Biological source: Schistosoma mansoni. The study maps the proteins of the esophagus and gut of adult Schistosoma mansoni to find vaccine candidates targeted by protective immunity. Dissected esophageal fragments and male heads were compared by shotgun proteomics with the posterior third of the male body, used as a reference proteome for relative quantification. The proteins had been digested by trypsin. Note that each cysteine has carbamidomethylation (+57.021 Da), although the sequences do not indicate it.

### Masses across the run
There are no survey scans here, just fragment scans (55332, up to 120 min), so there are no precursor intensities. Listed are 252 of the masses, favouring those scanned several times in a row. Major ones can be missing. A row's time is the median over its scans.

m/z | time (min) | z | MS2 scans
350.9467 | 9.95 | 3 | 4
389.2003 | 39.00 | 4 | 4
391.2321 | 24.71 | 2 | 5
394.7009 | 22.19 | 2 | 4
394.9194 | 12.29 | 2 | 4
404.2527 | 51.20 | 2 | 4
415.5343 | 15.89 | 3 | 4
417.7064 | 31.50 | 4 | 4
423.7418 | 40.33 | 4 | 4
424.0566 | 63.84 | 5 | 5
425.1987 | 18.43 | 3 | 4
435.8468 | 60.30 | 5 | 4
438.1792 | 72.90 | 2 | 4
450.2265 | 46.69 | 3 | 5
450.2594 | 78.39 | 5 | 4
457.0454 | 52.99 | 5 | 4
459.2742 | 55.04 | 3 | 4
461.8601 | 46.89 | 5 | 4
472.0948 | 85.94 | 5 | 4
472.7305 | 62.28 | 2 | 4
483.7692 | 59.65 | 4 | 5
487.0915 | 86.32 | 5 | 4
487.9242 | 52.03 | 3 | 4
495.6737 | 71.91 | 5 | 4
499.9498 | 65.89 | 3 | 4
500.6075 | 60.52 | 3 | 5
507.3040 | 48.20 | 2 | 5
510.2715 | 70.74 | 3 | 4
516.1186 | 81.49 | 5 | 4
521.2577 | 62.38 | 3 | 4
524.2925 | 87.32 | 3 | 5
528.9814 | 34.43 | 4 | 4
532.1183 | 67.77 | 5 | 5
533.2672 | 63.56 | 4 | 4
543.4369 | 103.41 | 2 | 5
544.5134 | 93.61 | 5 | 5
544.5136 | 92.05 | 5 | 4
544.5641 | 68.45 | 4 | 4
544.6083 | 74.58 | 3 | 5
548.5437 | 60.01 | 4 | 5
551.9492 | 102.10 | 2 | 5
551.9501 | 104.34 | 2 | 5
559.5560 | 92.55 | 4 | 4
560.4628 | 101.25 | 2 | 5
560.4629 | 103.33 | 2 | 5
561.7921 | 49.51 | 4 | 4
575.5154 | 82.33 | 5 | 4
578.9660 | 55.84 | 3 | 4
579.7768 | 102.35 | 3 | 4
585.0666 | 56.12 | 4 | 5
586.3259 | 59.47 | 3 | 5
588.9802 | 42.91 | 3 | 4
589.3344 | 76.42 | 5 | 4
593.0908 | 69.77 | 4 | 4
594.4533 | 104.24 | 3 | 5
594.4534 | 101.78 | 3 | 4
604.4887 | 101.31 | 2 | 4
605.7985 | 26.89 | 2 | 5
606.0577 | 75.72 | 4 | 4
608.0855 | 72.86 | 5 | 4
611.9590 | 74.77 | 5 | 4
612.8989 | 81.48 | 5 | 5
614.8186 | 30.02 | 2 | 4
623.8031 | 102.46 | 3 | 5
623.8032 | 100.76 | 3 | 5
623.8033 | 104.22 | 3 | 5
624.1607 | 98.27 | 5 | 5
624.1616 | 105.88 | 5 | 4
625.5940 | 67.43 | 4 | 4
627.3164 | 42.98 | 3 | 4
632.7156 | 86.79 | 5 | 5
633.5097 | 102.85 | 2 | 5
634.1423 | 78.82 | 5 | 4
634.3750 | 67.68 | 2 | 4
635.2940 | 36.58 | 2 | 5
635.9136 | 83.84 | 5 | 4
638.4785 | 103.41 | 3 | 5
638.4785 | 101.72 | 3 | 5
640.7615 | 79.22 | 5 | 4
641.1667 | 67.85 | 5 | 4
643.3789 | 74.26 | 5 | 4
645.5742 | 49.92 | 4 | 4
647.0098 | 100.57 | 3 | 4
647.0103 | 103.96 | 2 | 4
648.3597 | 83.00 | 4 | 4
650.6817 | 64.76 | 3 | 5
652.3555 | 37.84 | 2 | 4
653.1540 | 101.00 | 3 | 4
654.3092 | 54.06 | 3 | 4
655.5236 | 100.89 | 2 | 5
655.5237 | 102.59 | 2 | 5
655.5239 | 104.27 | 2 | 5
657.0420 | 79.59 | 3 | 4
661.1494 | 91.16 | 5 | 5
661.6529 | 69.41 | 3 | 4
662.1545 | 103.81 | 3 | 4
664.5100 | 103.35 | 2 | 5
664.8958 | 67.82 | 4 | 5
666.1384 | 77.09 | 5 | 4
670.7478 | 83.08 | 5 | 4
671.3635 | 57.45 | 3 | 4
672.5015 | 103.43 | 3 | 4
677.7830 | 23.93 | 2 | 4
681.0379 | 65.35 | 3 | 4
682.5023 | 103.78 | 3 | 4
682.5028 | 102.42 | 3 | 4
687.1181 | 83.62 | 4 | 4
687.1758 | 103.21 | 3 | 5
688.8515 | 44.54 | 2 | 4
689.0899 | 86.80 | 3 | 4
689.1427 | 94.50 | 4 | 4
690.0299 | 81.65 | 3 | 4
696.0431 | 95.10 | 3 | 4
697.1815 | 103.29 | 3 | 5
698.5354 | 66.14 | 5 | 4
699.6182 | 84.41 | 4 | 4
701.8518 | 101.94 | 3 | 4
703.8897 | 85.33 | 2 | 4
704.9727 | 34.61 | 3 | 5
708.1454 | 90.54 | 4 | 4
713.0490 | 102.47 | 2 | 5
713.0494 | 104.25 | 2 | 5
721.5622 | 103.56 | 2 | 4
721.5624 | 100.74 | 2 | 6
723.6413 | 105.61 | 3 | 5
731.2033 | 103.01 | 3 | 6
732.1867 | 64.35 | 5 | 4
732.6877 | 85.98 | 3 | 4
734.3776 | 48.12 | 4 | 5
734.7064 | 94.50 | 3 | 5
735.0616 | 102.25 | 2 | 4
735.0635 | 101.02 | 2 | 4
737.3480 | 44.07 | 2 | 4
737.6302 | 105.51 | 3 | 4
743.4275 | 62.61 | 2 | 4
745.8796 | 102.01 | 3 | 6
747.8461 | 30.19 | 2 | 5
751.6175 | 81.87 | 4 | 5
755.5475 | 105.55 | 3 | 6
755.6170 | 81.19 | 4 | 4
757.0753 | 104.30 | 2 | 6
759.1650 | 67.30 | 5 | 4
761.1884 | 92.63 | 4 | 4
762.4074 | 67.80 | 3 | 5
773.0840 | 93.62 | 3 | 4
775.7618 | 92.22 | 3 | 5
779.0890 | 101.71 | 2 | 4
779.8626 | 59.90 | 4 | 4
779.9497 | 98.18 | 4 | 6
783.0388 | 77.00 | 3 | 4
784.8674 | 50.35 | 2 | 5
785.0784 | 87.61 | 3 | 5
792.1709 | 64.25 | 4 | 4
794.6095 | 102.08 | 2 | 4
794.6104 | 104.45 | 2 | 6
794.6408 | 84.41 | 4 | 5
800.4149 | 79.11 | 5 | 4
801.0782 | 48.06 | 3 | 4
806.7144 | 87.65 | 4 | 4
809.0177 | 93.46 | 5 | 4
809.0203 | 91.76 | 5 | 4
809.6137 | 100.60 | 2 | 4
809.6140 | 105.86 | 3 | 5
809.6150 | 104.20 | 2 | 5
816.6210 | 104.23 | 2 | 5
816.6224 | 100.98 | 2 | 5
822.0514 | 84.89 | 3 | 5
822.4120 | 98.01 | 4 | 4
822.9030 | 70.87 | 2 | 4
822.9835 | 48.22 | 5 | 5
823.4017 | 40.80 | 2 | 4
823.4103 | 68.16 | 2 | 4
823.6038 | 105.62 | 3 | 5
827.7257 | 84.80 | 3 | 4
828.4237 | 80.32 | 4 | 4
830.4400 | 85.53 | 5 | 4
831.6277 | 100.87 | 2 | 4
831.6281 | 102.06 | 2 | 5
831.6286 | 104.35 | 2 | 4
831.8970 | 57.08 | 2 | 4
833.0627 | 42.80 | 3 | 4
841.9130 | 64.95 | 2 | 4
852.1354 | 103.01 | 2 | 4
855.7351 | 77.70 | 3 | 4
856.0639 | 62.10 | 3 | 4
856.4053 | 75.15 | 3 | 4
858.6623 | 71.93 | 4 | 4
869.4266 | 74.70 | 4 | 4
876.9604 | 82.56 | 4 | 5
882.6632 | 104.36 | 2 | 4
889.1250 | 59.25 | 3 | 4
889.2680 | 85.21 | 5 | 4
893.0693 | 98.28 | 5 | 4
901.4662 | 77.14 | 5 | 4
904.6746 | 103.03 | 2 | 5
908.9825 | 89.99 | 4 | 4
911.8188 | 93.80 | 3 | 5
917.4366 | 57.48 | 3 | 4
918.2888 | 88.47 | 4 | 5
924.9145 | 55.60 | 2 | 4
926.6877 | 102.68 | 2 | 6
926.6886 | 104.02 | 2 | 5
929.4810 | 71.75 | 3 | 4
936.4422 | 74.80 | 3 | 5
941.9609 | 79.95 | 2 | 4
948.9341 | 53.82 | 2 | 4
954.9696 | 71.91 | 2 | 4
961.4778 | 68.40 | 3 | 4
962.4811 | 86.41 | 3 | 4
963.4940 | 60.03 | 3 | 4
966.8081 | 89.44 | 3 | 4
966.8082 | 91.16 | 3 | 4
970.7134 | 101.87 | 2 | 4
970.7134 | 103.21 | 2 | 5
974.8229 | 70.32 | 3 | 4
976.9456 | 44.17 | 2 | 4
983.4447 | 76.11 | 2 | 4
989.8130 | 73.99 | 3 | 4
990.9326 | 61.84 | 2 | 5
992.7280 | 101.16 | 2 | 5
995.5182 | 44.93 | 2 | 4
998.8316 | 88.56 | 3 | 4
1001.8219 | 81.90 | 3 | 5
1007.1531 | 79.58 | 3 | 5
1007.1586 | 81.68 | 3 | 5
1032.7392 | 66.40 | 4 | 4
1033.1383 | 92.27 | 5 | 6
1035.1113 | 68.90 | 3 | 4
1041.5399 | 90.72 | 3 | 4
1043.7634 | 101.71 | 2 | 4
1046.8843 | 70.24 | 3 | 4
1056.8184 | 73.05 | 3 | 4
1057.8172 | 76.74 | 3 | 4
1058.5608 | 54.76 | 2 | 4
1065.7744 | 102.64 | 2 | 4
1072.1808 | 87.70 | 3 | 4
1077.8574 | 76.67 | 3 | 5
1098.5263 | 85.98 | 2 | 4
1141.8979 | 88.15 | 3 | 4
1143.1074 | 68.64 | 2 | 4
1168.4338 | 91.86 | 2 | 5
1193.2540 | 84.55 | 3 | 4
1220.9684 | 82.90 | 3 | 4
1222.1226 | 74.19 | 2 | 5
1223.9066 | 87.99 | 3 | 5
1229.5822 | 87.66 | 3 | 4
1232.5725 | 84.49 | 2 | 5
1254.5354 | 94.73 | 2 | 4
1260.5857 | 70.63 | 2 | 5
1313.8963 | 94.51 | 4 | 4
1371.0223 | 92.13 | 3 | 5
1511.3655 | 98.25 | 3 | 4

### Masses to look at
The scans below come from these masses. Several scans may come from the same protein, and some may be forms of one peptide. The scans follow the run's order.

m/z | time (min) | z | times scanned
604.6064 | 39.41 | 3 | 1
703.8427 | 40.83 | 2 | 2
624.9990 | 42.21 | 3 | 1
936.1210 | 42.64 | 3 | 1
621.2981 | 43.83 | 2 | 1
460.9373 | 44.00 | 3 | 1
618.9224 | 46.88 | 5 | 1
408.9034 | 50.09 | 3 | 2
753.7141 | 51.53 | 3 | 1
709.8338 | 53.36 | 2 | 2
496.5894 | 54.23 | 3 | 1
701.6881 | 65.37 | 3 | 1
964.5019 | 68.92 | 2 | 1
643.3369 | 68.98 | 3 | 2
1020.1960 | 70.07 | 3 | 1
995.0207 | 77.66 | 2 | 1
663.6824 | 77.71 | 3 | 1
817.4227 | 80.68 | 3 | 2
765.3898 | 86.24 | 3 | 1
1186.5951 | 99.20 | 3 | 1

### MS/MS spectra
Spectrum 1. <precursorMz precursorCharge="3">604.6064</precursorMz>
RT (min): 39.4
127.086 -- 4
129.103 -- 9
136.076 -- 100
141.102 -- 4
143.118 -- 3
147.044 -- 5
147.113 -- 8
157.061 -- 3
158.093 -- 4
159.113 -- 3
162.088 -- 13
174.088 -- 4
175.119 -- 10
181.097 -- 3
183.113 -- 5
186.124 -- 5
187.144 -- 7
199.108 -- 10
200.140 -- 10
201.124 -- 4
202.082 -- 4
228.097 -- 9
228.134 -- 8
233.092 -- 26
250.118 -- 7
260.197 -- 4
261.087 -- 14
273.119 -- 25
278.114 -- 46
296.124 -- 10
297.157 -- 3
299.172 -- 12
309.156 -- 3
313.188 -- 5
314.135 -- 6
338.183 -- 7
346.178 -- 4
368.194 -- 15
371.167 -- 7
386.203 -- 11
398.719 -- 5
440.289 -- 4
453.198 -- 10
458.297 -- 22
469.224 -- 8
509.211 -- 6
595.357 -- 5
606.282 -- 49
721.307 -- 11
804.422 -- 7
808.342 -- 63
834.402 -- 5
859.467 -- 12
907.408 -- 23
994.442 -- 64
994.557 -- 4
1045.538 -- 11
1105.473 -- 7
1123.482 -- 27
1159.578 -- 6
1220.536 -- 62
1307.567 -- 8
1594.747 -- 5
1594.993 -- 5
Ion assignments: 175.119 = y1 +R; 338.183 = y2 +Y; 469.224 = y3 +M; 606.282 = y4 +H; 721.307 = y5 +D; 808.342 = y6 +S; 907.408 = y7 +V; 994.442 = y8 +S; 1123.482 = y9 +E; 1220.536 = y10 +P; 1307.567 = y11 +S; 278.114 = b2 +YN; 158.093 = y1-NH3; 1105.473 = y9-H2O; 261.087 = b2-NH3; 250.118 = a2; 174.088 = internal-NS-CO; 200.140 = internal-NI-CO; 202.082 = internal-NS; 228.134 = internal-NI; 296.124 = internal-SPE-H2O; 314.135 = internal-SPE; 136.076 = Imm-Y
Assignment: YNINSPESVSDHMYR, probability 0.99
Protein: 5'-deoxynucleotidase HDDC2 (A0A5K4EZX9)

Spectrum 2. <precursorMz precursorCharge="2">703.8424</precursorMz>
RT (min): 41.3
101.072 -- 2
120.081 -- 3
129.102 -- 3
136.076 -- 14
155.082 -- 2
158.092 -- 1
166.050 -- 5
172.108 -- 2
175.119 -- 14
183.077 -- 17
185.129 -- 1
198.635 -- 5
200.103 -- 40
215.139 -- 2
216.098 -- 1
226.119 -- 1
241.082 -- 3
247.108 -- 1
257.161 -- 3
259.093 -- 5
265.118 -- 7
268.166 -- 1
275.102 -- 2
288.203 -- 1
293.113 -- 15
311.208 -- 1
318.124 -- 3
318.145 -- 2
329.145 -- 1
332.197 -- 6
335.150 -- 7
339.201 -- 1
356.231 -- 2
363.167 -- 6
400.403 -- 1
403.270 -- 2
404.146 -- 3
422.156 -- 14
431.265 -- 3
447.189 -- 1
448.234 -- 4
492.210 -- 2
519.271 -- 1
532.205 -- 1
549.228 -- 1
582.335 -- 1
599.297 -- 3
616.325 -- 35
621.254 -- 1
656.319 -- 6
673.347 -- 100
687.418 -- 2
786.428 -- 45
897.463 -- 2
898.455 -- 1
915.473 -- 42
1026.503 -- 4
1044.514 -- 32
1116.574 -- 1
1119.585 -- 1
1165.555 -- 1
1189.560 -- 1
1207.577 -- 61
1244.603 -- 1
Ion assignments: 175.119 = y1 +R; 335.150 = y2 +C; 448.234 = y3 +I; 519.271 = y4 +A; 616.325 = y5 +P; 673.347 = y6 +G; 786.428 = y7 +I; 915.473 = y8 +E; 1044.514 = y9 +E; 1207.577 = y10 +Y; 200.103 = b2 +AQ; 363.167 = b3 +Y; 492.210 = b4 +E; 621.254 = b5 +E; 158.092 = y1-NH3; 318.124 = y2-NH3; 599.297 = y5-NH3; 656.319 = y6-NH3; 897.463 = y8-H2O; 1026.503 = y9-H2O; 1189.560 = y10-H2O; 183.077 = b2-NH3; 172.108 = a2; 155.082 = internal-GP; 185.129 = internal-AI; 226.119 = internal-GPA; 241.082 = internal-EE-H2O; 259.093 = internal-EE; 265.118 = internal-YE-CO; 268.166 = internal-IGP; 275.102 = internal-YE-H2O; 293.113 = internal-YE; 339.201 = internal-IGPA; 404.146 = internal-YEE-H2O; 422.156 = internal-YEE; 101.072 = Imm-Q; 136.076 = Imm-Y
Assignment: AQYEEIGPAICR, probability 0.99
Protein: Prolyl oligopeptidase (S09 family) (A0A3Q0KVF2)

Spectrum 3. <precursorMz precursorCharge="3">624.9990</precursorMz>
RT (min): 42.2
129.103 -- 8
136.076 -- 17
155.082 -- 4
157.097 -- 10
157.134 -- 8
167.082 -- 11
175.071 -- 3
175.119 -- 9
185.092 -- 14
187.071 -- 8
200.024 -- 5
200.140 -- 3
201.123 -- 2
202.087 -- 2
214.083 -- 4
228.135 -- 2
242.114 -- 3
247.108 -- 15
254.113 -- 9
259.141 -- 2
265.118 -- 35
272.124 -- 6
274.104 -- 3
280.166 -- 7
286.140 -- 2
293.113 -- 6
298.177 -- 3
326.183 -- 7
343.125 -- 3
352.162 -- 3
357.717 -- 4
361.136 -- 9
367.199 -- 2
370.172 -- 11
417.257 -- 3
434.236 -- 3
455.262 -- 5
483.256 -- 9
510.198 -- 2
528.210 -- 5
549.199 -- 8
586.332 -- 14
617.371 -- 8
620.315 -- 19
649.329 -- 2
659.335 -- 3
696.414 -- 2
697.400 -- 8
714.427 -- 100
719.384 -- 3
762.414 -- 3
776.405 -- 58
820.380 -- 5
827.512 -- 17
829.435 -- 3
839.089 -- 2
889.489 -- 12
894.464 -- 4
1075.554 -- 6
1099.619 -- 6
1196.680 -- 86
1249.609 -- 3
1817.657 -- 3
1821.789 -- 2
Ion assignments: 417.257 = y3 +NRK; 617.371 = y5 +TV; 714.427 = y6 +P; 357.717 = y6++; 827.512 = y7 +L; 1099.619 = y10 +GSQ; 1196.680 = y11 +P; 293.113 = b2 +EY; 129.103 = y1-H2O; 696.414 = y6-H2O; 697.400 = y6-NH3; 265.118 = a2; 155.082 = internal-PG; 157.097 = internal-SP-CO; 167.082 = internal-SP-H2O; 185.092 = internal-SP; 201.123 = internal-SL; 242.114 = internal-PGS; 254.113 = internal-SPS-H2O; 272.124 = internal-SPS; 280.166 = internal-PSL-H2O; 298.177 = internal-PSL; 370.172 = internal-PGSQ; 483.256 = internal-PGSQL; 136.076 = Imm-Y
Assignment: EYSPSLPGSQLPTVNRK, probability 0.90
Protein: RRM domain-containing protein (A0A5K4F3L3)

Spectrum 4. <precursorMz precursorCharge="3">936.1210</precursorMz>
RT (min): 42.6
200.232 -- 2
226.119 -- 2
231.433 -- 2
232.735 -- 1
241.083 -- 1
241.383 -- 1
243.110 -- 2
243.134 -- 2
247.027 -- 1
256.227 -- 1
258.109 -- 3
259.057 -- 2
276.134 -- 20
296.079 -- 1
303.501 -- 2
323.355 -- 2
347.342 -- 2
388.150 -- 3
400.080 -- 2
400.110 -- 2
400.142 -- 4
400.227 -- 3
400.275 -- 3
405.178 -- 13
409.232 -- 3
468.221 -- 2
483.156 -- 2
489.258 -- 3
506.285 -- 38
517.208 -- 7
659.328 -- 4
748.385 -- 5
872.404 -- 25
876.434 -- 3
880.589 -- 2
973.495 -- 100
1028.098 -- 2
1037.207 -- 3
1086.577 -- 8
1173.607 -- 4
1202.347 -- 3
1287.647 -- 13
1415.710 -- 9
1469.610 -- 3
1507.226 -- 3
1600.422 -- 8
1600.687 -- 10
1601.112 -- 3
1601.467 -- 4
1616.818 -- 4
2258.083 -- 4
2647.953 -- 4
Ion assignments: 409.232 = y3 +PHR; 506.285 = y4 +P; 748.385 = y6 +NQ; 876.434 = y7 +Q; 973.495 = y8 +P; 1086.577 = y9 +L; 1173.607 = y10 +S; 1287.647 = y11 +N; 1415.710 = y12 +Q; 276.134 = b2 +FQ; 405.178 = b3 +E; 489.258 = y4-NH3; 388.150 = b3-NH3; 226.119 = internal-PQ; 243.110 = internal-QN; 243.134 = internal-EL; 258.109 = internal-QE; 468.221 = internal-PQNQ
Assignment: FQELESGNNATSIQNSLPQNQPPHR, probability 0.90
Protein: LIM zinc-binding domain-containing protein (A0A5K4ESK2)

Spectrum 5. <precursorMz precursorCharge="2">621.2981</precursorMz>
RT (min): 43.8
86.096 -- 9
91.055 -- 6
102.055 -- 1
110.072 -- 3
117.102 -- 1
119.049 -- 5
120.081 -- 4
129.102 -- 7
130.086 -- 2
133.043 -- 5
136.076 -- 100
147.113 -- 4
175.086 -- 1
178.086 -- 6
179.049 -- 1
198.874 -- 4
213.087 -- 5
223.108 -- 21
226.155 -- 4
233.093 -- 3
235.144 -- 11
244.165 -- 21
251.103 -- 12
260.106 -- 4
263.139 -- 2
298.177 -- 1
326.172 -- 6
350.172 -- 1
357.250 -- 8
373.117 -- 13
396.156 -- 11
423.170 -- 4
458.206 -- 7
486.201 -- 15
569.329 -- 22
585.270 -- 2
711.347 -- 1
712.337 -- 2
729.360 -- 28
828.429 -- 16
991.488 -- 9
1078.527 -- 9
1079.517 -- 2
Ion assignments: 147.113 = y1 +K; 244.165 = y2 +P; 357.250 = y3 +L; 569.329 = y5 +PD; 729.360 = y6 +C; 828.429 = y7 +V; 991.488 = y8 +Y; 1078.527 = y9 +S; 251.103 = b2 +YS; 129.102 = y1-H2O; 130.086 = y1-NH3; 226.155 = y2-H2O; 711.347 = y6-H2O; 712.337 = y6-NH3; 233.093 = b2-H2O; 396.156 = b3-H2O; 223.108 = a2; 213.087 = internal-PD; 235.144 = internal-YV-CO; 260.106 = internal-VC; 263.139 = internal-YV; 326.172 = internal-PDL; 350.172 = internal-SYV; 373.117 = internal-CPD; 423.170 = internal-YVC; 486.201 = internal-CPDL; 86.096 = Imm-L/I; 133.043 = Imm-C(cam); 136.076 = Imm-Y
Assignment: YSYVCPDLPK, probability 0.99
Protein: Prolyl oligopeptidase (S09 family) (A0A3Q0KVF2)

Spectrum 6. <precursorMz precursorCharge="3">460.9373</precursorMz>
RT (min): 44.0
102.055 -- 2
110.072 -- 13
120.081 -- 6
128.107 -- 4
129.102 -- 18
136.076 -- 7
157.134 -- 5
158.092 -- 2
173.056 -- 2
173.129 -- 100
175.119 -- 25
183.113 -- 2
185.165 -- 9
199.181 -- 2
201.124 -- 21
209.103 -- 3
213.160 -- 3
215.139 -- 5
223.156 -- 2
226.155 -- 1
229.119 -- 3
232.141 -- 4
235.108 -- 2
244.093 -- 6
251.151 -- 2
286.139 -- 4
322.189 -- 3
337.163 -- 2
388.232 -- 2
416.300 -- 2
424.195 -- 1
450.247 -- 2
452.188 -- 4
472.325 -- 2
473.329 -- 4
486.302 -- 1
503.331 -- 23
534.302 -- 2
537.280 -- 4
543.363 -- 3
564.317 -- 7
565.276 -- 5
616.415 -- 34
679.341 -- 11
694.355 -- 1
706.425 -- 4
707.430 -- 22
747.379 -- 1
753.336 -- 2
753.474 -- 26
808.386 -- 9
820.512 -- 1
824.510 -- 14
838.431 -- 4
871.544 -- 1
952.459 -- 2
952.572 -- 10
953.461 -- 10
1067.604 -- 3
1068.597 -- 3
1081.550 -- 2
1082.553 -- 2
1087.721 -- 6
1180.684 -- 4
Ion assignments: 175.119 = y1 +R; 416.300 = y3 +LK; 503.331 = y4 +S; 616.415 = y5 +L; 753.474 = y6 +H; 824.510 = y7 +A; 952.572 = y9 +GA; 1067.604 = y10 +D; 534.302 = y10++; 1180.684 = y11 +L; 201.124 = b2 +SL; 158.092 = y1-NH3; 486.302 = y4-NH3; 183.113 = b2-H2O; 747.379 = b8-H2O; 173.129 = a2; 173.056 = internal-DG; 209.103 = internal-AH; 223.156 = internal-HL-CO; 229.119 = internal-LD; 244.093 = internal-DGA; 251.151 = internal-HL; 286.139 = internal-LDG; 322.189 = internal-AHL; 337.163 = internal-GAAH; 110.072 = Imm-H
Assignment: SLLDGAAHLSLKR, probability 0.99
Protein: RRM domain-containing protein (A0A5K4F3L3)

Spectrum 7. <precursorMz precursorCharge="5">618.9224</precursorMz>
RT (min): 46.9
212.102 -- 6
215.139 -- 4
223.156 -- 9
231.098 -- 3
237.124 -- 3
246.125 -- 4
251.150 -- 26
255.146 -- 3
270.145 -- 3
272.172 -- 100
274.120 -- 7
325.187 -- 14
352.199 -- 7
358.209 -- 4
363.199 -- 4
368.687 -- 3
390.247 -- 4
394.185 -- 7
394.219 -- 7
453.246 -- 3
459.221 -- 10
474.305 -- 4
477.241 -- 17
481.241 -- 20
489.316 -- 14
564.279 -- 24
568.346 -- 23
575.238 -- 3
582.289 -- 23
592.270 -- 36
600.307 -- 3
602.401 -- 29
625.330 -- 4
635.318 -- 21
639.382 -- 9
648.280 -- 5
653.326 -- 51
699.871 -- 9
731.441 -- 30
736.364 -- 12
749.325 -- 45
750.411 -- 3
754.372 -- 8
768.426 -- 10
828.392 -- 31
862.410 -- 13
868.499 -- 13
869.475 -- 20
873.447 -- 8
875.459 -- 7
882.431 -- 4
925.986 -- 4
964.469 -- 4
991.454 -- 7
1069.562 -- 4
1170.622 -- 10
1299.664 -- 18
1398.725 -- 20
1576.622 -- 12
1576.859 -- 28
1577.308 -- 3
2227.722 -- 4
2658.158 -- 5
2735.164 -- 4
Ion assignments: 390.247 = y3 +SKR; 489.316 = y4 +V; 602.401 = y5 +I; 731.441 = y6 +E; 868.499 = y7 +H; 1170.622 = y10 +SSQ; 1299.664 = y11 +E; 1398.725 = y12 +V; 699.871 = y12++; 875.459 = y15++ +THI; 925.986 = y16++ +T; 1069.562 = y19++ +TSV; 251.150 = b2 +HL; 352.199 = b3 +T; 481.241 = b4 +E; 582.289 = b5 +T; 653.326 = b6 +A; 754.372 = b7 +T; 882.431 = b8 +Q; 477.241 = b9++ +A; 564.279 = b5-H2O; 635.318 = b6-H2O; 736.364 = b7-H2O; 368.687 = b7-H2O++; 223.156 = a2; 453.246 = a4; 625.330 = a6; 215.139 = internal-LT; 231.098 = internal-TE
Assignment: HLTETATQATSVTTHIVESSQHEIVSKR, probability 0.99
Protein: RRM domain-containing protein (A0A5K4F3L3)

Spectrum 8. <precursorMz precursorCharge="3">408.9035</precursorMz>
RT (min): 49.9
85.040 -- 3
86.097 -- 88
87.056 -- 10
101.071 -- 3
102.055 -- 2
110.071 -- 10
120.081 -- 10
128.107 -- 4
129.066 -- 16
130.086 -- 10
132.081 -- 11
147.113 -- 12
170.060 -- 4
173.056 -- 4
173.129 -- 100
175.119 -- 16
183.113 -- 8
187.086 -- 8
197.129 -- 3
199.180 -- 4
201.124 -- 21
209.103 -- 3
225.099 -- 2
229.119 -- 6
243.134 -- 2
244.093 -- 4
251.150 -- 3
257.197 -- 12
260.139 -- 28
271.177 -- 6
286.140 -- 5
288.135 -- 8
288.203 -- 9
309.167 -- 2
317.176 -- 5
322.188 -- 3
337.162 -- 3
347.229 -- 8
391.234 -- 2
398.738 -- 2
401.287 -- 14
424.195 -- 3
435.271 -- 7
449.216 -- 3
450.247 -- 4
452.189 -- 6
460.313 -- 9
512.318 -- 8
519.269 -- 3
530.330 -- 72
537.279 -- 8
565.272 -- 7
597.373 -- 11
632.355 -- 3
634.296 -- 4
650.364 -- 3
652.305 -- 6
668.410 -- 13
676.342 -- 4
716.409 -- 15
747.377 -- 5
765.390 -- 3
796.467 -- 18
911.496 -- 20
Relative to scan 6, this peptide measures about 156.10 Da lighter. Recurring here: scan 6's b2. Moved by the same mass: scan 6's y4 to 347.229 (y3 here), y5 to 460.313 (y4 here), y6 to 597.373 (y5 here), y7 to 668.410 (y6 here), y9 to 796.467 (y8 here).
Ion assignments: 147.113 = y1 +K; 347.229 = y3 +SL; 460.313 = y4 +L; 597.373 = y5 +H; 668.410 = y6 +A; 796.467 = y8 +GA; 398.738 = y8++; 911.496 = y9 +D; 201.124 = b2 +SL; 765.390 = b8; 130.086 = y1-NH3; 183.113 = b2-H2O; 747.377 = b8-H2O; 173.129 = a2; 101.071 = internal-GA-CO; 129.066 = internal-GA; 173.056 = internal-DG; 209.103 = internal-AH; 229.119 = internal-LD; 244.093 = internal-DGA; 251.150 = internal-HL; 286.140 = internal-LDG; 322.188 = internal-AHL; 337.162 = internal-GAAH; 86.097 = Imm-L/I; 110.071 = Imm-H
Assignment: SLLDGAAHLSLK, probability 0.99
Protein: RRM domain-containing protein (A0A5K4F3L3)

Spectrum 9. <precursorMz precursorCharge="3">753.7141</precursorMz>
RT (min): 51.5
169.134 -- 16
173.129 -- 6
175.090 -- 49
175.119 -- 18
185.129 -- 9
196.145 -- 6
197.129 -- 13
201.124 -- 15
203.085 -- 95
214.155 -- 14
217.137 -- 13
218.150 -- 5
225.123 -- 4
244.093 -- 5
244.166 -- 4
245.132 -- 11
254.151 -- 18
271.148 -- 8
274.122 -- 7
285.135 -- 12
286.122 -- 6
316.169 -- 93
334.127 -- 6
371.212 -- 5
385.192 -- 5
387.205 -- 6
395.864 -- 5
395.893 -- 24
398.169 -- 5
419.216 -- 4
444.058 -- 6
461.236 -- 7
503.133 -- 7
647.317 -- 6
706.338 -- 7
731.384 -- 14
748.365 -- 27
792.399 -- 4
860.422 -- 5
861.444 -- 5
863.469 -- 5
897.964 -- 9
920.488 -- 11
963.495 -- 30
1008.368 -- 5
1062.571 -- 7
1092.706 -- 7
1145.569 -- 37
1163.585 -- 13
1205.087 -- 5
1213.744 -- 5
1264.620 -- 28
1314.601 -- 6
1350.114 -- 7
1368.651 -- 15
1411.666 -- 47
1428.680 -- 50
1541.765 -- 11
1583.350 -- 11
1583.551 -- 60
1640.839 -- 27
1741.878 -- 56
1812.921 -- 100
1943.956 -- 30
Ion assignments: 175.119 = y1 +R; 731.384 = y6; 860.422 = y7 +E; 1145.569 = y9 +ER; 1428.680 = y12 +PAD; 1541.765 = y13 +I; 1640.839 = y14 +V; 1741.878 = y15 +T; 1812.921 = y16 +A; 1943.956 = y17 +M; 203.085 = b2 +MA; 316.169 = b3 +L; 1314.601 = y11-NH3; 1411.666 = y12-NH3; 706.338 = y12-NH3++; 897.964 = y16-H2O++; 175.090 = a2; 173.129 = internal-TV-CO; 185.129 = internal-AL; 201.124 = internal-TV; 217.137 = internal-LM-CO; 244.093 = internal-EN; 245.132 = internal-LM; 387.205 = internal-ALMA
Assignment: MALMATVIPADERENLNTNR, probability 0.99
Protein: 5'-deoxynucleotidase HDDC2 (A0A5K4EZX9)

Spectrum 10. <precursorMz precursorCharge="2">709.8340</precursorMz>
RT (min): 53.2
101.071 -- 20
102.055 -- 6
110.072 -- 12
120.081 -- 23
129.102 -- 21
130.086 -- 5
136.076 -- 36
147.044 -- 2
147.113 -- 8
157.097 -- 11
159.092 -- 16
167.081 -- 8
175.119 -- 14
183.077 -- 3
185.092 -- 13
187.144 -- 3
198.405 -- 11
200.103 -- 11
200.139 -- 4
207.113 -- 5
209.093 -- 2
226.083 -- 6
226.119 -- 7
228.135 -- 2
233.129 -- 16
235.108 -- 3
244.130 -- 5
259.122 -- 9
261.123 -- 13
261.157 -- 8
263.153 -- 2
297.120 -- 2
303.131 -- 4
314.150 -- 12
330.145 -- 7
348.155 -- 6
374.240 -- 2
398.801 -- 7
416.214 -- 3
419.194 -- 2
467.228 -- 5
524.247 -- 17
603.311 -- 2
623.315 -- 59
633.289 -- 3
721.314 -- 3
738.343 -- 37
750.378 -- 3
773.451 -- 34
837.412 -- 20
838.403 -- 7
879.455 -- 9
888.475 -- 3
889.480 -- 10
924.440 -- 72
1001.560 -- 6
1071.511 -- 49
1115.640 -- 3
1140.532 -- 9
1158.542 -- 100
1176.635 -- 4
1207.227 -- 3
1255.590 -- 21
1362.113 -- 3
Ion assignments: 175.119 = y1 +R; 467.228 = y3 +YE; 524.247 = y4 +G; 623.315 = y5 +V; 738.343 = y6 +D; 837.412 = y7 +V; 924.440 = y8 +S; 1071.511 = y9 +F; 1158.542 = y10 +S; 1255.590 = y11 +P; 261.123 = b2 +YP; 348.155 = b3 +S; 721.314 = y6-NH3; 1140.532 = y10-H2O; 330.145 = b3-H2O; 233.129 = a2; 129.102 = internal-VG-CO; 157.097 = internal-VG; 167.081 = internal-PS-H2O; 185.092 = internal-PS; 207.113 = internal-SF-CO; 235.108 = internal-SF; 419.194 = internal-PSFS; 633.289 = internal-PSFSVD; 102.055 = Imm-E; 120.081 = Imm-F; 136.076 = Imm-Y
Assignment: YPSFSVDVGYER, probability 0.99
Protein: Prolyl oligopeptidase (S09 family) (A0A3Q0KVF2)
Further peaks fit a co-eluting peptide: SSQLIDPSLSLTR [z=2] - 303.131 = b3; 416.214 = b4; 773.451 = y7; 888.475 = y8; 1001.560 = y9

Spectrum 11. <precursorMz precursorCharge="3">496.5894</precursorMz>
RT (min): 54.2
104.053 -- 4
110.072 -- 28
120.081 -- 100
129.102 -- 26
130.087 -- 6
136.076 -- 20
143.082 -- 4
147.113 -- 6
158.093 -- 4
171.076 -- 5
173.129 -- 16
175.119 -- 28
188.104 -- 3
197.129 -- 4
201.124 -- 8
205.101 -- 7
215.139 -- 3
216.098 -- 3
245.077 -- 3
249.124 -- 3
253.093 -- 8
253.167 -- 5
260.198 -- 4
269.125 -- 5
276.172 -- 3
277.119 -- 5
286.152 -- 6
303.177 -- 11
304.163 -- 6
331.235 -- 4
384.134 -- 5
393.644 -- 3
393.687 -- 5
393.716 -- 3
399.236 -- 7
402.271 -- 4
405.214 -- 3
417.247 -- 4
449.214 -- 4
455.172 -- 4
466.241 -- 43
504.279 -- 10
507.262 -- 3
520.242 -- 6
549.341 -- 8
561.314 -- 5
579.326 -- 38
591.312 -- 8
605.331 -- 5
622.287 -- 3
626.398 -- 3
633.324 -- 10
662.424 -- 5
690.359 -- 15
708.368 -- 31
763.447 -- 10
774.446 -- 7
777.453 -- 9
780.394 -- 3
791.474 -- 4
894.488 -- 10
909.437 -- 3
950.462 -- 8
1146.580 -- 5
Ion assignments: 175.119 = y1 +R; 303.177 = y2 +Q; 466.241 = y3 +Y; 579.326 = y4 +I; 708.368 = y5 +E; 276.172 = b2 +FK; 405.214 = b3 +E; 520.242 = b4 +D; 633.324 = b5 +I; 780.394 = b6 +F; 909.437 = b7 +E; 158.093 = y1-NH3; 286.152 = y2-NH3; 449.214 = y3-NH3; 561.314 = y4-H2O; 690.359 = y5-H2O; 605.331 = a5; 245.077 = internal-ED; 249.124 = internal-FE-CO; 277.119 = internal-FE; 120.081 = Imm-F; 136.076 = Imm-Y
Assignment: FKEDIFEIYQR, probability 0.98
Protein: RRM domain-containing protein (A0A5K4F3L3)

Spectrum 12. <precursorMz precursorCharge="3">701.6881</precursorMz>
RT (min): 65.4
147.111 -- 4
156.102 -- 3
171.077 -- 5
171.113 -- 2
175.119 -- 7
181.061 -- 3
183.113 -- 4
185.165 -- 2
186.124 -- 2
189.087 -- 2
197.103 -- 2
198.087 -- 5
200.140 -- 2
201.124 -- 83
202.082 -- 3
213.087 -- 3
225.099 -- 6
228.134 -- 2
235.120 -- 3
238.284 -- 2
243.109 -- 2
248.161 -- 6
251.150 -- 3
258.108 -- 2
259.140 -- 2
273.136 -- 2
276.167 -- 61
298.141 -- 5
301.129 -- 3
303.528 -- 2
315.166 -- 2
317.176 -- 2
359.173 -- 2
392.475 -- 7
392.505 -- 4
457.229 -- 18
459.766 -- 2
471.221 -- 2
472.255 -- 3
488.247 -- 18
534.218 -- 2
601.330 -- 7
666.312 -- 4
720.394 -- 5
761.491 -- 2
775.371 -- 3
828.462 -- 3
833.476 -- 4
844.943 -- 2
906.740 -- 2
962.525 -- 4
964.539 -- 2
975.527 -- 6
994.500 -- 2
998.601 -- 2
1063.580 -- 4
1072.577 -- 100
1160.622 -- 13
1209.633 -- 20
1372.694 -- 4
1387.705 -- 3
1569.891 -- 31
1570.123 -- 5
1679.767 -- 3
Ion assignments: 175.119 = y1 +R; 276.167 = y2 +T; 488.247 = y4 +PD; 601.330 = y5 +L; 828.462 = y7 +NI; 975.527 = y8 +F; 1072.577 = y9 +P; 1209.633 = y10 +H; 1372.694 = y11 +Y; 259.140 = y2-NH3; 471.221 = y4-NH3; 298.141 = b3-H2O; 201.124 = a2; 171.077 = internal-ST-H2O; 189.087 = internal-ST; 200.140 = internal-NL-CO; 202.082 = internal-SN; 213.087 = internal-PD; 228.134 = internal-NL; 235.120 = internal-HP; 273.136 = internal-YH-CO; 301.129 = internal-YH; 315.166 = internal-SNL; 359.173 = internal-PFN; 472.255 = internal-PFNI
Assignment: DLSTSNLYHPFNILPDTR, probability 0.99
Protein: RRM domain-containing protein (A0A5K4F3L3)

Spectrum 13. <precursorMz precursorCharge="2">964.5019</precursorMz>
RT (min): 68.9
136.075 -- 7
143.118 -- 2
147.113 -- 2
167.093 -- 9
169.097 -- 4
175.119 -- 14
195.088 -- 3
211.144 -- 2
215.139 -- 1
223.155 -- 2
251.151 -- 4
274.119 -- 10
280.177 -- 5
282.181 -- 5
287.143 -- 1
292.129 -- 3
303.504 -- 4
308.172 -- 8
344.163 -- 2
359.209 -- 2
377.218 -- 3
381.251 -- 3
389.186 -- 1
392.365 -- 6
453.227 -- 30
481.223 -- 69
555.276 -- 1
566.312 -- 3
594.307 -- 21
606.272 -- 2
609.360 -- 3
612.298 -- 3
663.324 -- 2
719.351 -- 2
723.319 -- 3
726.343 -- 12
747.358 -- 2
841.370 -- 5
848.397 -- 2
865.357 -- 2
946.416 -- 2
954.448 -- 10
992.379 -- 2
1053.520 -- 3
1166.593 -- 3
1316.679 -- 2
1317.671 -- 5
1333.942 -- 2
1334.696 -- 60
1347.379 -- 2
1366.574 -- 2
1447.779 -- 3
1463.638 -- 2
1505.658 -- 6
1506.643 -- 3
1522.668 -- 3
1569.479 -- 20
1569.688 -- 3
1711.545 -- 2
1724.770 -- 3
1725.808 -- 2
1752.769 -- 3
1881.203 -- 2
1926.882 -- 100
Ion assignments: 147.113 = y1 +K; 555.276 = y5; 612.298 = y6 +G; 726.343 = y7 +N; 841.370 = y8 +D; 954.448 = y9 +I; 1053.520 = y10 +V; 1334.696 = y13 +PAI; 1447.779 = y14 +L; 287.143 = b2 +(ac)-MI; 344.163 = b3 +G; 481.223 = b4 +H; 594.307 = b5 +L; 1317.671 = y13-NH3; 453.227 = a4; 566.312 = a5; 167.093 = internal-GH-CO; 169.097 = internal-PA; 195.088 = internal-GH; 211.144 = internal-LP; 223.155 = internal-HL-CO; 251.151 = internal-HL; 282.181 = internal-LPA; 308.172 = internal-IGH; 381.251 = internal-PAIV; 609.360 = internal-PAIVID; 136.075 = Imm-Y
Assignment: (ac)-MIGHLPAIVIDNGTGYSK, probability 0.99
Protein: Prolyl oligopeptidase (S09 family) (A0A3Q0KVF2)

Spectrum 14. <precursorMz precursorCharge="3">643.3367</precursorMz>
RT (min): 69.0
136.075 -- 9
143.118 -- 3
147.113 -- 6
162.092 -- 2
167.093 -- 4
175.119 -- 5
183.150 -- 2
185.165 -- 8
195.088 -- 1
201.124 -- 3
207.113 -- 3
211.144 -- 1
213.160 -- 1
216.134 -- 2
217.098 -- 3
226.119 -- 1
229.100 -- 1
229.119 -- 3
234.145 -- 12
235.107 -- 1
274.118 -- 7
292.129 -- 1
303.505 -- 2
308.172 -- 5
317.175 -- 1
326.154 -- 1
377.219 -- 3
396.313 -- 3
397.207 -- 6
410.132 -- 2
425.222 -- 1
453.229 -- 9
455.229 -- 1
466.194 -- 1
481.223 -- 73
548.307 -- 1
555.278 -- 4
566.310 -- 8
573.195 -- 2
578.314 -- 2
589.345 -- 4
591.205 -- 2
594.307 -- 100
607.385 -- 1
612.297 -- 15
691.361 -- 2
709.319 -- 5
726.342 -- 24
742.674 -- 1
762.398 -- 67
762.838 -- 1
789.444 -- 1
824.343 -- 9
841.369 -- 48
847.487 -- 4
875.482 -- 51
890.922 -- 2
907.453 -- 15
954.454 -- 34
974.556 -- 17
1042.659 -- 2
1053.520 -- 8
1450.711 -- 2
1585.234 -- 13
Same neutral mass as scan 13, in a different charge state and at about the same time. Recurring here: scan 13's b5, y1, y5, y6, y7, y8, y9 and y10.
Ion assignments: 147.113 = y1 +K; 234.145 = y2 +S; 397.207 = y3 +Y; 555.278 = y5 +TG; 612.297 = y6 +G; 726.342 = y7 +N; 841.369 = y8 +D; 954.454 = y9 +I; 1053.520 = y10 +V; 481.223 = b4; 594.307 = b5 +L; 691.361 = b6 +P; 762.398 = b7 +A; 875.482 = b8 +I; 974.556 = b9 +V; 216.134 = y2-H2O; 709.319 = y7-NH3; 824.343 = y8-NH3; 326.154 = b3-H2O; 453.229 = a4; 566.310 = a5; 847.487 = a8; 167.093 = internal-GH-CO; 183.150 = internal-LP-CO; 185.165 = internal-IV-CO; 195.088 = internal-GH; 201.124 = internal-ID-CO; 211.144 = internal-LP; 213.160 = internal-IV; 229.119 = internal-ID; 308.172 = internal-IGH; 136.075 = Imm-Y
Assignment: (ac)-MIGHLPAIVIDNGTGYSK, probability 0.99
Protein: Prolyl oligopeptidase (S09 family) (A0A3Q0KVF2)

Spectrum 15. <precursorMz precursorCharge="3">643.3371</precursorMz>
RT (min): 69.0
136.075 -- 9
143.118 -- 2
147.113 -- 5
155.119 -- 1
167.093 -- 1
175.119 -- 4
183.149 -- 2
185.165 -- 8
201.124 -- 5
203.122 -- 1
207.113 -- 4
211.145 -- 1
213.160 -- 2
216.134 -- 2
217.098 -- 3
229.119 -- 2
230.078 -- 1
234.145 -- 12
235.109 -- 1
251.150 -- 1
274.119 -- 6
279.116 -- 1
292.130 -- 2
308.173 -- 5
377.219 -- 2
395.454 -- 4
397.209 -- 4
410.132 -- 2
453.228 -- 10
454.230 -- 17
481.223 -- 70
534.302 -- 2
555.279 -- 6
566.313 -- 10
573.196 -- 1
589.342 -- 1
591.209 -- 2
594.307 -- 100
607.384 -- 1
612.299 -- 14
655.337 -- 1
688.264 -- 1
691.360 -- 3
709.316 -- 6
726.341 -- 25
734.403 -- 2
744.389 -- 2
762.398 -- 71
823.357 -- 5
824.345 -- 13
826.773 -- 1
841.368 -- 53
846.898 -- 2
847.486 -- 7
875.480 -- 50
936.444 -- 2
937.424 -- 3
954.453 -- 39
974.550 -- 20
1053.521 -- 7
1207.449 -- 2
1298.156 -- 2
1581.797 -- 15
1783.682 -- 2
Same neutral mass as scan 13, at another charge and at about the same time. Recurring here: that scan's b5, y1, y5, y6, y7, y8, y9 and y10.
Ion assignments: 147.113 = y1 +K; 234.145 = y2 +S; 397.209 = y3 +Y; 454.230 = y4 +G; 555.279 = y5 +T; 612.299 = y6 +G; 726.341 = y7 +N; 841.368 = y8 +D; 954.453 = y9 +I; 1053.521 = y10 +V; 481.223 = b4; 594.307 = b5 +L; 691.360 = b6 +P; 762.398 = b7 +A; 875.480 = b8 +I; 974.550 = b9 +V; 216.134 = y2-H2O; 709.316 = y7-NH3; 823.357 = y8-H2O; 824.345 = y8-NH3; 936.444 = y9-H2O; 937.424 = y9-NH3; 744.389 = b7-H2O; 453.228 = a4; 566.313 = a5; 734.403 = a7; 847.486 = a8; 183.149 = internal-LP-CO; 185.165 = internal-IV-CO; 201.124 = internal-ID-CO; 211.145 = internal-LP; 213.160 = internal-IV; 229.119 = internal-ID; 230.078 = internal-DN; 251.150 = internal-HL; 308.173 = internal-IGH; 136.075 = Imm-Y
Assignment: (ac)-MIGHLPAIVIDNGTGYSK, probability 0.99
Protein: Prolyl oligopeptidase (S09 family) (A0A3Q0KVF2)

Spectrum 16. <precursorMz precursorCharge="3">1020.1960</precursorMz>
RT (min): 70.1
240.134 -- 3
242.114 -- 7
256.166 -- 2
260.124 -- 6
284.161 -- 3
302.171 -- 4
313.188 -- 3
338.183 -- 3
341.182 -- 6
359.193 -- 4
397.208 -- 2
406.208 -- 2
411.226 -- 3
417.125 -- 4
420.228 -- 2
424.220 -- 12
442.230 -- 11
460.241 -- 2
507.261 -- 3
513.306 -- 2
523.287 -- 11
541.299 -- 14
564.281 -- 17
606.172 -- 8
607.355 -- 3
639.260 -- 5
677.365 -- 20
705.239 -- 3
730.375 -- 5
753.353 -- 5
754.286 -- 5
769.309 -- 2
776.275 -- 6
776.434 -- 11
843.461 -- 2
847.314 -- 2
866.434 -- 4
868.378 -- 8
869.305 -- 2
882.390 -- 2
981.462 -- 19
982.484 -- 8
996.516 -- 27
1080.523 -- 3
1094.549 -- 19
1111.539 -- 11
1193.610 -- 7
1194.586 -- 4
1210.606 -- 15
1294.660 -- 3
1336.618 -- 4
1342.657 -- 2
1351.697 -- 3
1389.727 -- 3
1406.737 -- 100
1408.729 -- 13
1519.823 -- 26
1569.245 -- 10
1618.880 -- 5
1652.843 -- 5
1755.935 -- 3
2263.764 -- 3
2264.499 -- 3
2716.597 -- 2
Ion assignments: 420.228 = y3 +CIK; 507.261 = y4 +S; 564.281 = y5 +G; 677.365 = y6 +I; 776.434 = y7 +V; 996.516 = y9 +GY; 1111.539 = y10 +D; 1210.606 = y11 +V; 1406.737 = y13 +PV; 1519.823 = y14 +I; 1618.880 = y15 +V; 1755.935 = y16 +H; 302.171 = b3 +SLT; 359.193 = b4 +G; 460.241 = b5 +T; 1652.843 = b17; 1389.727 = y13-NH3; 284.161 = b3-H2O; 341.182 = b4-H2O; 442.230 = b5-H2O; 541.299 = b6-H2O; 242.114 = internal-TGT-H2O; 260.124 = internal-TGT; 338.183 = internal-VTH; 411.226 = internal-PVVD
Assignment: SLTGTVIDSGDGVTHVIPVVDGYVIGSCIK, probability 0.99
Protein: Prolyl oligopeptidase (S09 family) (A0A3Q0KVF2)

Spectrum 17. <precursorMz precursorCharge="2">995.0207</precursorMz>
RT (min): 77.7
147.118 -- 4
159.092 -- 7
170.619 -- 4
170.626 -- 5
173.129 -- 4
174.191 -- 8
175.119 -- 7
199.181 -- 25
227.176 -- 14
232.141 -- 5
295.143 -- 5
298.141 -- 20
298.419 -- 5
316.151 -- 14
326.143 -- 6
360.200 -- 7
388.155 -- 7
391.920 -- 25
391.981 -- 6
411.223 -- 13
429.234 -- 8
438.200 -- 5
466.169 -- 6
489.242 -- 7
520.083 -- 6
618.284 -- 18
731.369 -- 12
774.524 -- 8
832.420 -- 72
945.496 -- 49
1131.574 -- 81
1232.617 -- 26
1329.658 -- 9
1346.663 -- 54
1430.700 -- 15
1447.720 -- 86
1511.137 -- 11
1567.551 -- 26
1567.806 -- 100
Ion assignments: 175.119 = y1 +R; 232.141 = y2 +G; 360.200 = y4 +GA; 489.242 = y5 +E; 618.284 = y6 +E; 731.369 = y7 +I; 832.420 = y8 +T; 945.496 = y9 +I; 1131.574 = y10 +W; 1232.617 = y11 +T; 1346.663 = y12 +N; 1447.720 = y13 +T; 227.176 = b2 +LL; 429.234 = b4 +DS; 1430.700 = y13-NH3; 411.223 = b4-H2O; 199.181 = a2; 298.141 = internal-LDS-H2O; 316.151 = internal-LDS; 159.092 = Imm-W
Assignment: LLDSLTNTWITIEEGAGR, probability 0.99
Protein: RRM domain-containing protein (A0A5K4F3L3)

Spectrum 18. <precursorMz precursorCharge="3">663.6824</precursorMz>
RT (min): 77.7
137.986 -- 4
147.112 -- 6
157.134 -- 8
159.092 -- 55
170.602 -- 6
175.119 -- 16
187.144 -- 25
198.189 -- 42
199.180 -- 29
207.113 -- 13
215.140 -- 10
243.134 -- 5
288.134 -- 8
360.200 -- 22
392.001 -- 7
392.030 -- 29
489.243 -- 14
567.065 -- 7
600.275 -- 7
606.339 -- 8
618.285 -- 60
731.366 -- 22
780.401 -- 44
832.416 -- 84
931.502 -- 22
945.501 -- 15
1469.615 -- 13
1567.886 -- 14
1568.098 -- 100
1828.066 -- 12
The same neutral mass as scan 17, at another charge and at about the same time. Recurring here: scan 17's y1, y4, y5, y6, y7, y8 and y9.
Ion assignments: 175.119 = y1 +R; 360.200 = y4 +GAG; 489.243 = y5 +E; 618.285 = y6 +E; 731.366 = y7 +I; 832.416 = y8 +T; 945.501 = y9 +I; 600.275 = y6-H2O; 199.180 = a2; 187.144 = internal-LT-CO; 215.140 = internal-LT; 243.134 = internal-IE; 288.134 = internal-TW; 159.092 = Imm-W
Assignment: LLDSLTNTWITIEEGAGR, probability 0.90
Protein: RRM domain-containing protein (A0A5K4F3L3)

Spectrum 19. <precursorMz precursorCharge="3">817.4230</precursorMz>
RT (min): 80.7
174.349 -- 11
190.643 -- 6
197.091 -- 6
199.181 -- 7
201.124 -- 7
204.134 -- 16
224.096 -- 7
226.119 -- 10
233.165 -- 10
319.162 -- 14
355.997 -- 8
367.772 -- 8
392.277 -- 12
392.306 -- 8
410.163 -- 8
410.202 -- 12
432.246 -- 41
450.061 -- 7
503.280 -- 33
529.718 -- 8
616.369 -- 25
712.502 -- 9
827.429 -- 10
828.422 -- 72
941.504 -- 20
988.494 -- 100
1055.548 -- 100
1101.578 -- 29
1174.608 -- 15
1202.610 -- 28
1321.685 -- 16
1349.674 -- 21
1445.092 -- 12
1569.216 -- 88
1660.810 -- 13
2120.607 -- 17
Ion assignments: 204.134 = y2 +GK; 319.162 = y3 +D; 432.246 = y4 +L; 503.280 = y5 +A; 616.369 = y6 +L; 988.494 = y10; 1101.578 = y11 +I; 828.422 = b8; 941.504 = b9 +L; 1055.548 = b10 +N; 1202.610 = b11 +F; 1349.674 = b12 +F; 1321.685 = a12
Assignment: RLGTGLDDLNFFIGDEALALDGK, probability 0.99
Protein: Prolyl oligopeptidase (S09 family) (A0A3Q0KVF2)

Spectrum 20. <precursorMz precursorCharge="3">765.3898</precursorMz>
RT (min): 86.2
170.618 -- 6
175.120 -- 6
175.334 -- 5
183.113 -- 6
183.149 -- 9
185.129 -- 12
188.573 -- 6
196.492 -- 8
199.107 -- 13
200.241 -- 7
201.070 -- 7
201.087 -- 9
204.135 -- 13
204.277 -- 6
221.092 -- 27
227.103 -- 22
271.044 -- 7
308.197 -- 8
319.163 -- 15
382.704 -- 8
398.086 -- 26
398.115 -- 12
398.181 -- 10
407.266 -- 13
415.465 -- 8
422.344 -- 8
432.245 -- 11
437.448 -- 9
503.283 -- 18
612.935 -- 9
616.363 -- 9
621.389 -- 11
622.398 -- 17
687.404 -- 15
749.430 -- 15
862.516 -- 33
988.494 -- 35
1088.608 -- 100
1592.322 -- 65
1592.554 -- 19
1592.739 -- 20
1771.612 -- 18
Relative to scan 19, the neutral mass is about 156.10 Da lighter. Shared peaks include that scan's y2, y3, y4, y5, y6 and y10.
Ion assignments: 204.135 = y2 +GK; 319.163 = y3 +D; 432.245 = y4 +L; 503.283 = y5 +A; 616.363 = y6 +L; 687.404 = y7 +A; 988.494 = y10 +GDE
Assignment: LGTGLDDLNFFIGDEALALDGK, probability 0.90
Protein: Prolyl oligopeptidase (S09 family) (A0A3Q0KVF2)

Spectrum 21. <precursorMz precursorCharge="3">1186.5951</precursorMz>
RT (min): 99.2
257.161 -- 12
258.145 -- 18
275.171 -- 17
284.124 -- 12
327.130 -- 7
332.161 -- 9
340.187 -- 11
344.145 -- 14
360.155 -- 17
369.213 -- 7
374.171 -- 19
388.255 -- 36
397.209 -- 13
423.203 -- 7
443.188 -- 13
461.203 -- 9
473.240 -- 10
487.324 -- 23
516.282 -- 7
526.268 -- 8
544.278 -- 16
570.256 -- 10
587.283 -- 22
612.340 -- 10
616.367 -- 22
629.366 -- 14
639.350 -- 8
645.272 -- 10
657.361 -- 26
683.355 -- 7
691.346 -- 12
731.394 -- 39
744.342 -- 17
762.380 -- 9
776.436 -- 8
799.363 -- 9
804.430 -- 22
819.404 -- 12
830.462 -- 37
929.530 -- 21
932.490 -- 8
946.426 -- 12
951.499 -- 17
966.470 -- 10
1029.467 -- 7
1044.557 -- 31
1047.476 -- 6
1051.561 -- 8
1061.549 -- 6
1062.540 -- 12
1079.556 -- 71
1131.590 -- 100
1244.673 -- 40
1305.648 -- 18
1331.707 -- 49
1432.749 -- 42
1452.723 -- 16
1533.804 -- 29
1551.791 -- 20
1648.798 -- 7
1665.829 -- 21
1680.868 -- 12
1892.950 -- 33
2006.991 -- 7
Ion assignments: 275.171 = y2 +QK; 388.255 = y3 +I; 487.324 = y4 +V; 616.367 = y5 +E; 731.394 = y6 +D; 830.462 = y7 +V; 929.530 = y8 +V; 1044.557 = y9 +D; 1131.590 = y10 +S; 1244.673 = y11 +L; 1331.707 = y12 +S; 1432.749 = y13 +T; 1533.804 = y14 +T; 1680.868 = y15 +F; 1892.950 = y17 +PD; 2006.991 = y18 +N; 544.278 = b5; 657.361 = b6 +I; 804.430 = b7 +F; 951.499 = b8 +F; 1079.556 = b9 +Q; 1305.648 = b11 +PE; 1452.723 = b12 +F; 1551.791 = b13 +V; 1665.829 = b14 +N; 257.161 = y2-H2O; 258.145 = y2-NH3; 526.268 = b5-H2O; 639.350 = b6-H2O; 1061.549 = b9-H2O; 1648.798 = b14-NH3; 516.282 = a5; 629.366 = a6; 776.436 = a7; 1051.561 = a9; 284.124 = internal-GPE; 327.130 = internal-NPD; 340.187 = internal-PEI; 344.145 = internal-VDE; 360.155 = internal-PDF; 374.171 = internal-PEF; 397.209 = internal-LGPE; 423.203 = internal-FFQ; 461.203 = internal-PDFT; 473.240 = internal-PEFV; 587.283 = internal-PEFVN; 762.380 = internal-PEIFFQ
Assignment: FLGPEIFFQPEFVNPDFTTSLSDVVDEVIQK, probability 0.99
Protein: Prolyl oligopeptidase (S09 family) (A0A3Q0KVF2)

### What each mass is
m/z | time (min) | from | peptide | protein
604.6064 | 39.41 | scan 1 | YNINSPESVSDHMYR | 5'-deoxynucleotidase HDDC2 (A0A5K4EZX9)
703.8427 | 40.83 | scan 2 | AQYEEIGPAICR | Prolyl oligopeptidase (S09 family) (A0A3Q0KVF2)
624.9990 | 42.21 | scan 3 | EYSPSLPGSQLPTVNRK | RRM domain-containing protein (A0A5K4F3L3)
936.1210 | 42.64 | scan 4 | FQELESGNNATSIQNSLPQNQPPHR | LIM zinc-binding domain-containing protein (A0A5K4ESK2)
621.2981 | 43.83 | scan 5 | YSYVCPDLPK | Prolyl oligopeptidase (S09 family) (A0A3Q0KVF2)
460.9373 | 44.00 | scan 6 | SLLDGAAHLSLKR | RRM domain-containing protein (A0A5K4F3L3)
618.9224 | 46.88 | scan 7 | HLTETATQATSVTTHIVESSQHEIVSKR | RRM domain-containing protein (A0A5K4F3L3)
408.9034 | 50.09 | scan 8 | SLLDGAAHLSLK | RRM domain-containing protein (A0A5K4F3L3)
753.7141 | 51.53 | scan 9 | MALMATVIPADERENLNTNR | 5'-deoxynucleotidase HDDC2 (A0A5K4EZX9)
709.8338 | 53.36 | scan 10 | YPSFSVDVGYER | Prolyl oligopeptidase (S09 family) (A0A3Q0KVF2)
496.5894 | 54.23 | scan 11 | FKEDIFEIYQR | RRM domain-containing protein (A0A5K4F3L3)
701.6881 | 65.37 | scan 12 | DLSTSNLYHPFNILPDTR | RRM domain-containing protein (A0A5K4F3L3)
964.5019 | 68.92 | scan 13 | (ac)-MIGHLPAIVIDNGTGYSK | Prolyl oligopeptidase (S09 family) (A0A3Q0KVF2)
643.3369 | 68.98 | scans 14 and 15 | (ac)-MIGHLPAIVIDNGTGYSK | Prolyl oligopeptidase (S09 family) (A0A3Q0KVF2)
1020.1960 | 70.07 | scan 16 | SLTGTVIDSGDGVTHVIPVVDGYVIGSCIK | Prolyl oligopeptidase (S09 family) (A0A3Q0KVF2)
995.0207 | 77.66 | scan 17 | LLDSLTNTWITIEEGAGR | RRM domain-containing protein (A0A5K4F3L3)
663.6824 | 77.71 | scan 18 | LLDSLTNTWITIEEGAGR | RRM domain-containing protein (A0A5K4F3L3)
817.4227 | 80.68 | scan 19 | RLGTGLDDLNFFIGDEALALDGK | Prolyl oligopeptidase (S09 family) (A0A3Q0KVF2)
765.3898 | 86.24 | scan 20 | LGTGLDDLNFFIGDEALALDGK | Prolyl oligopeptidase (S09 family) (A0A3Q0KVF2)
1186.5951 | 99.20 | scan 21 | FLGPEIFFQPEFVNPDFTTSLSDVVDEVIQK | Prolyl oligopeptidase (S09 family) (A0A3Q0KVF2)

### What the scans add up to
- Scans 1 and 9: 2 peptides of 5'-deoxynucleotidase HDDC2 (A0A5K4EZX9). These scans cover residues 27-61 of its 195 residues.
- Scans 2, 5, 10, 13, 14, 15, 16, 19, 20 and 21: 8 peptides of Prolyl oligopeptidase (S09 family) (A0A3Q0KVF2). These scans cover residues 1-18, 50-72, 165-194, 234-243, 267-309 and 401-412 of its 421 residues.
- Scans 3, 6, 7, 8, 11, 12, 17 and 18: 7 peptides of RRM domain-containing protein (A0A5K4F3L3). These scans cover residues 19-46, 109-121, 352-368, 643-653, 1034-1051 and 1231-1248 of its 1310 residues.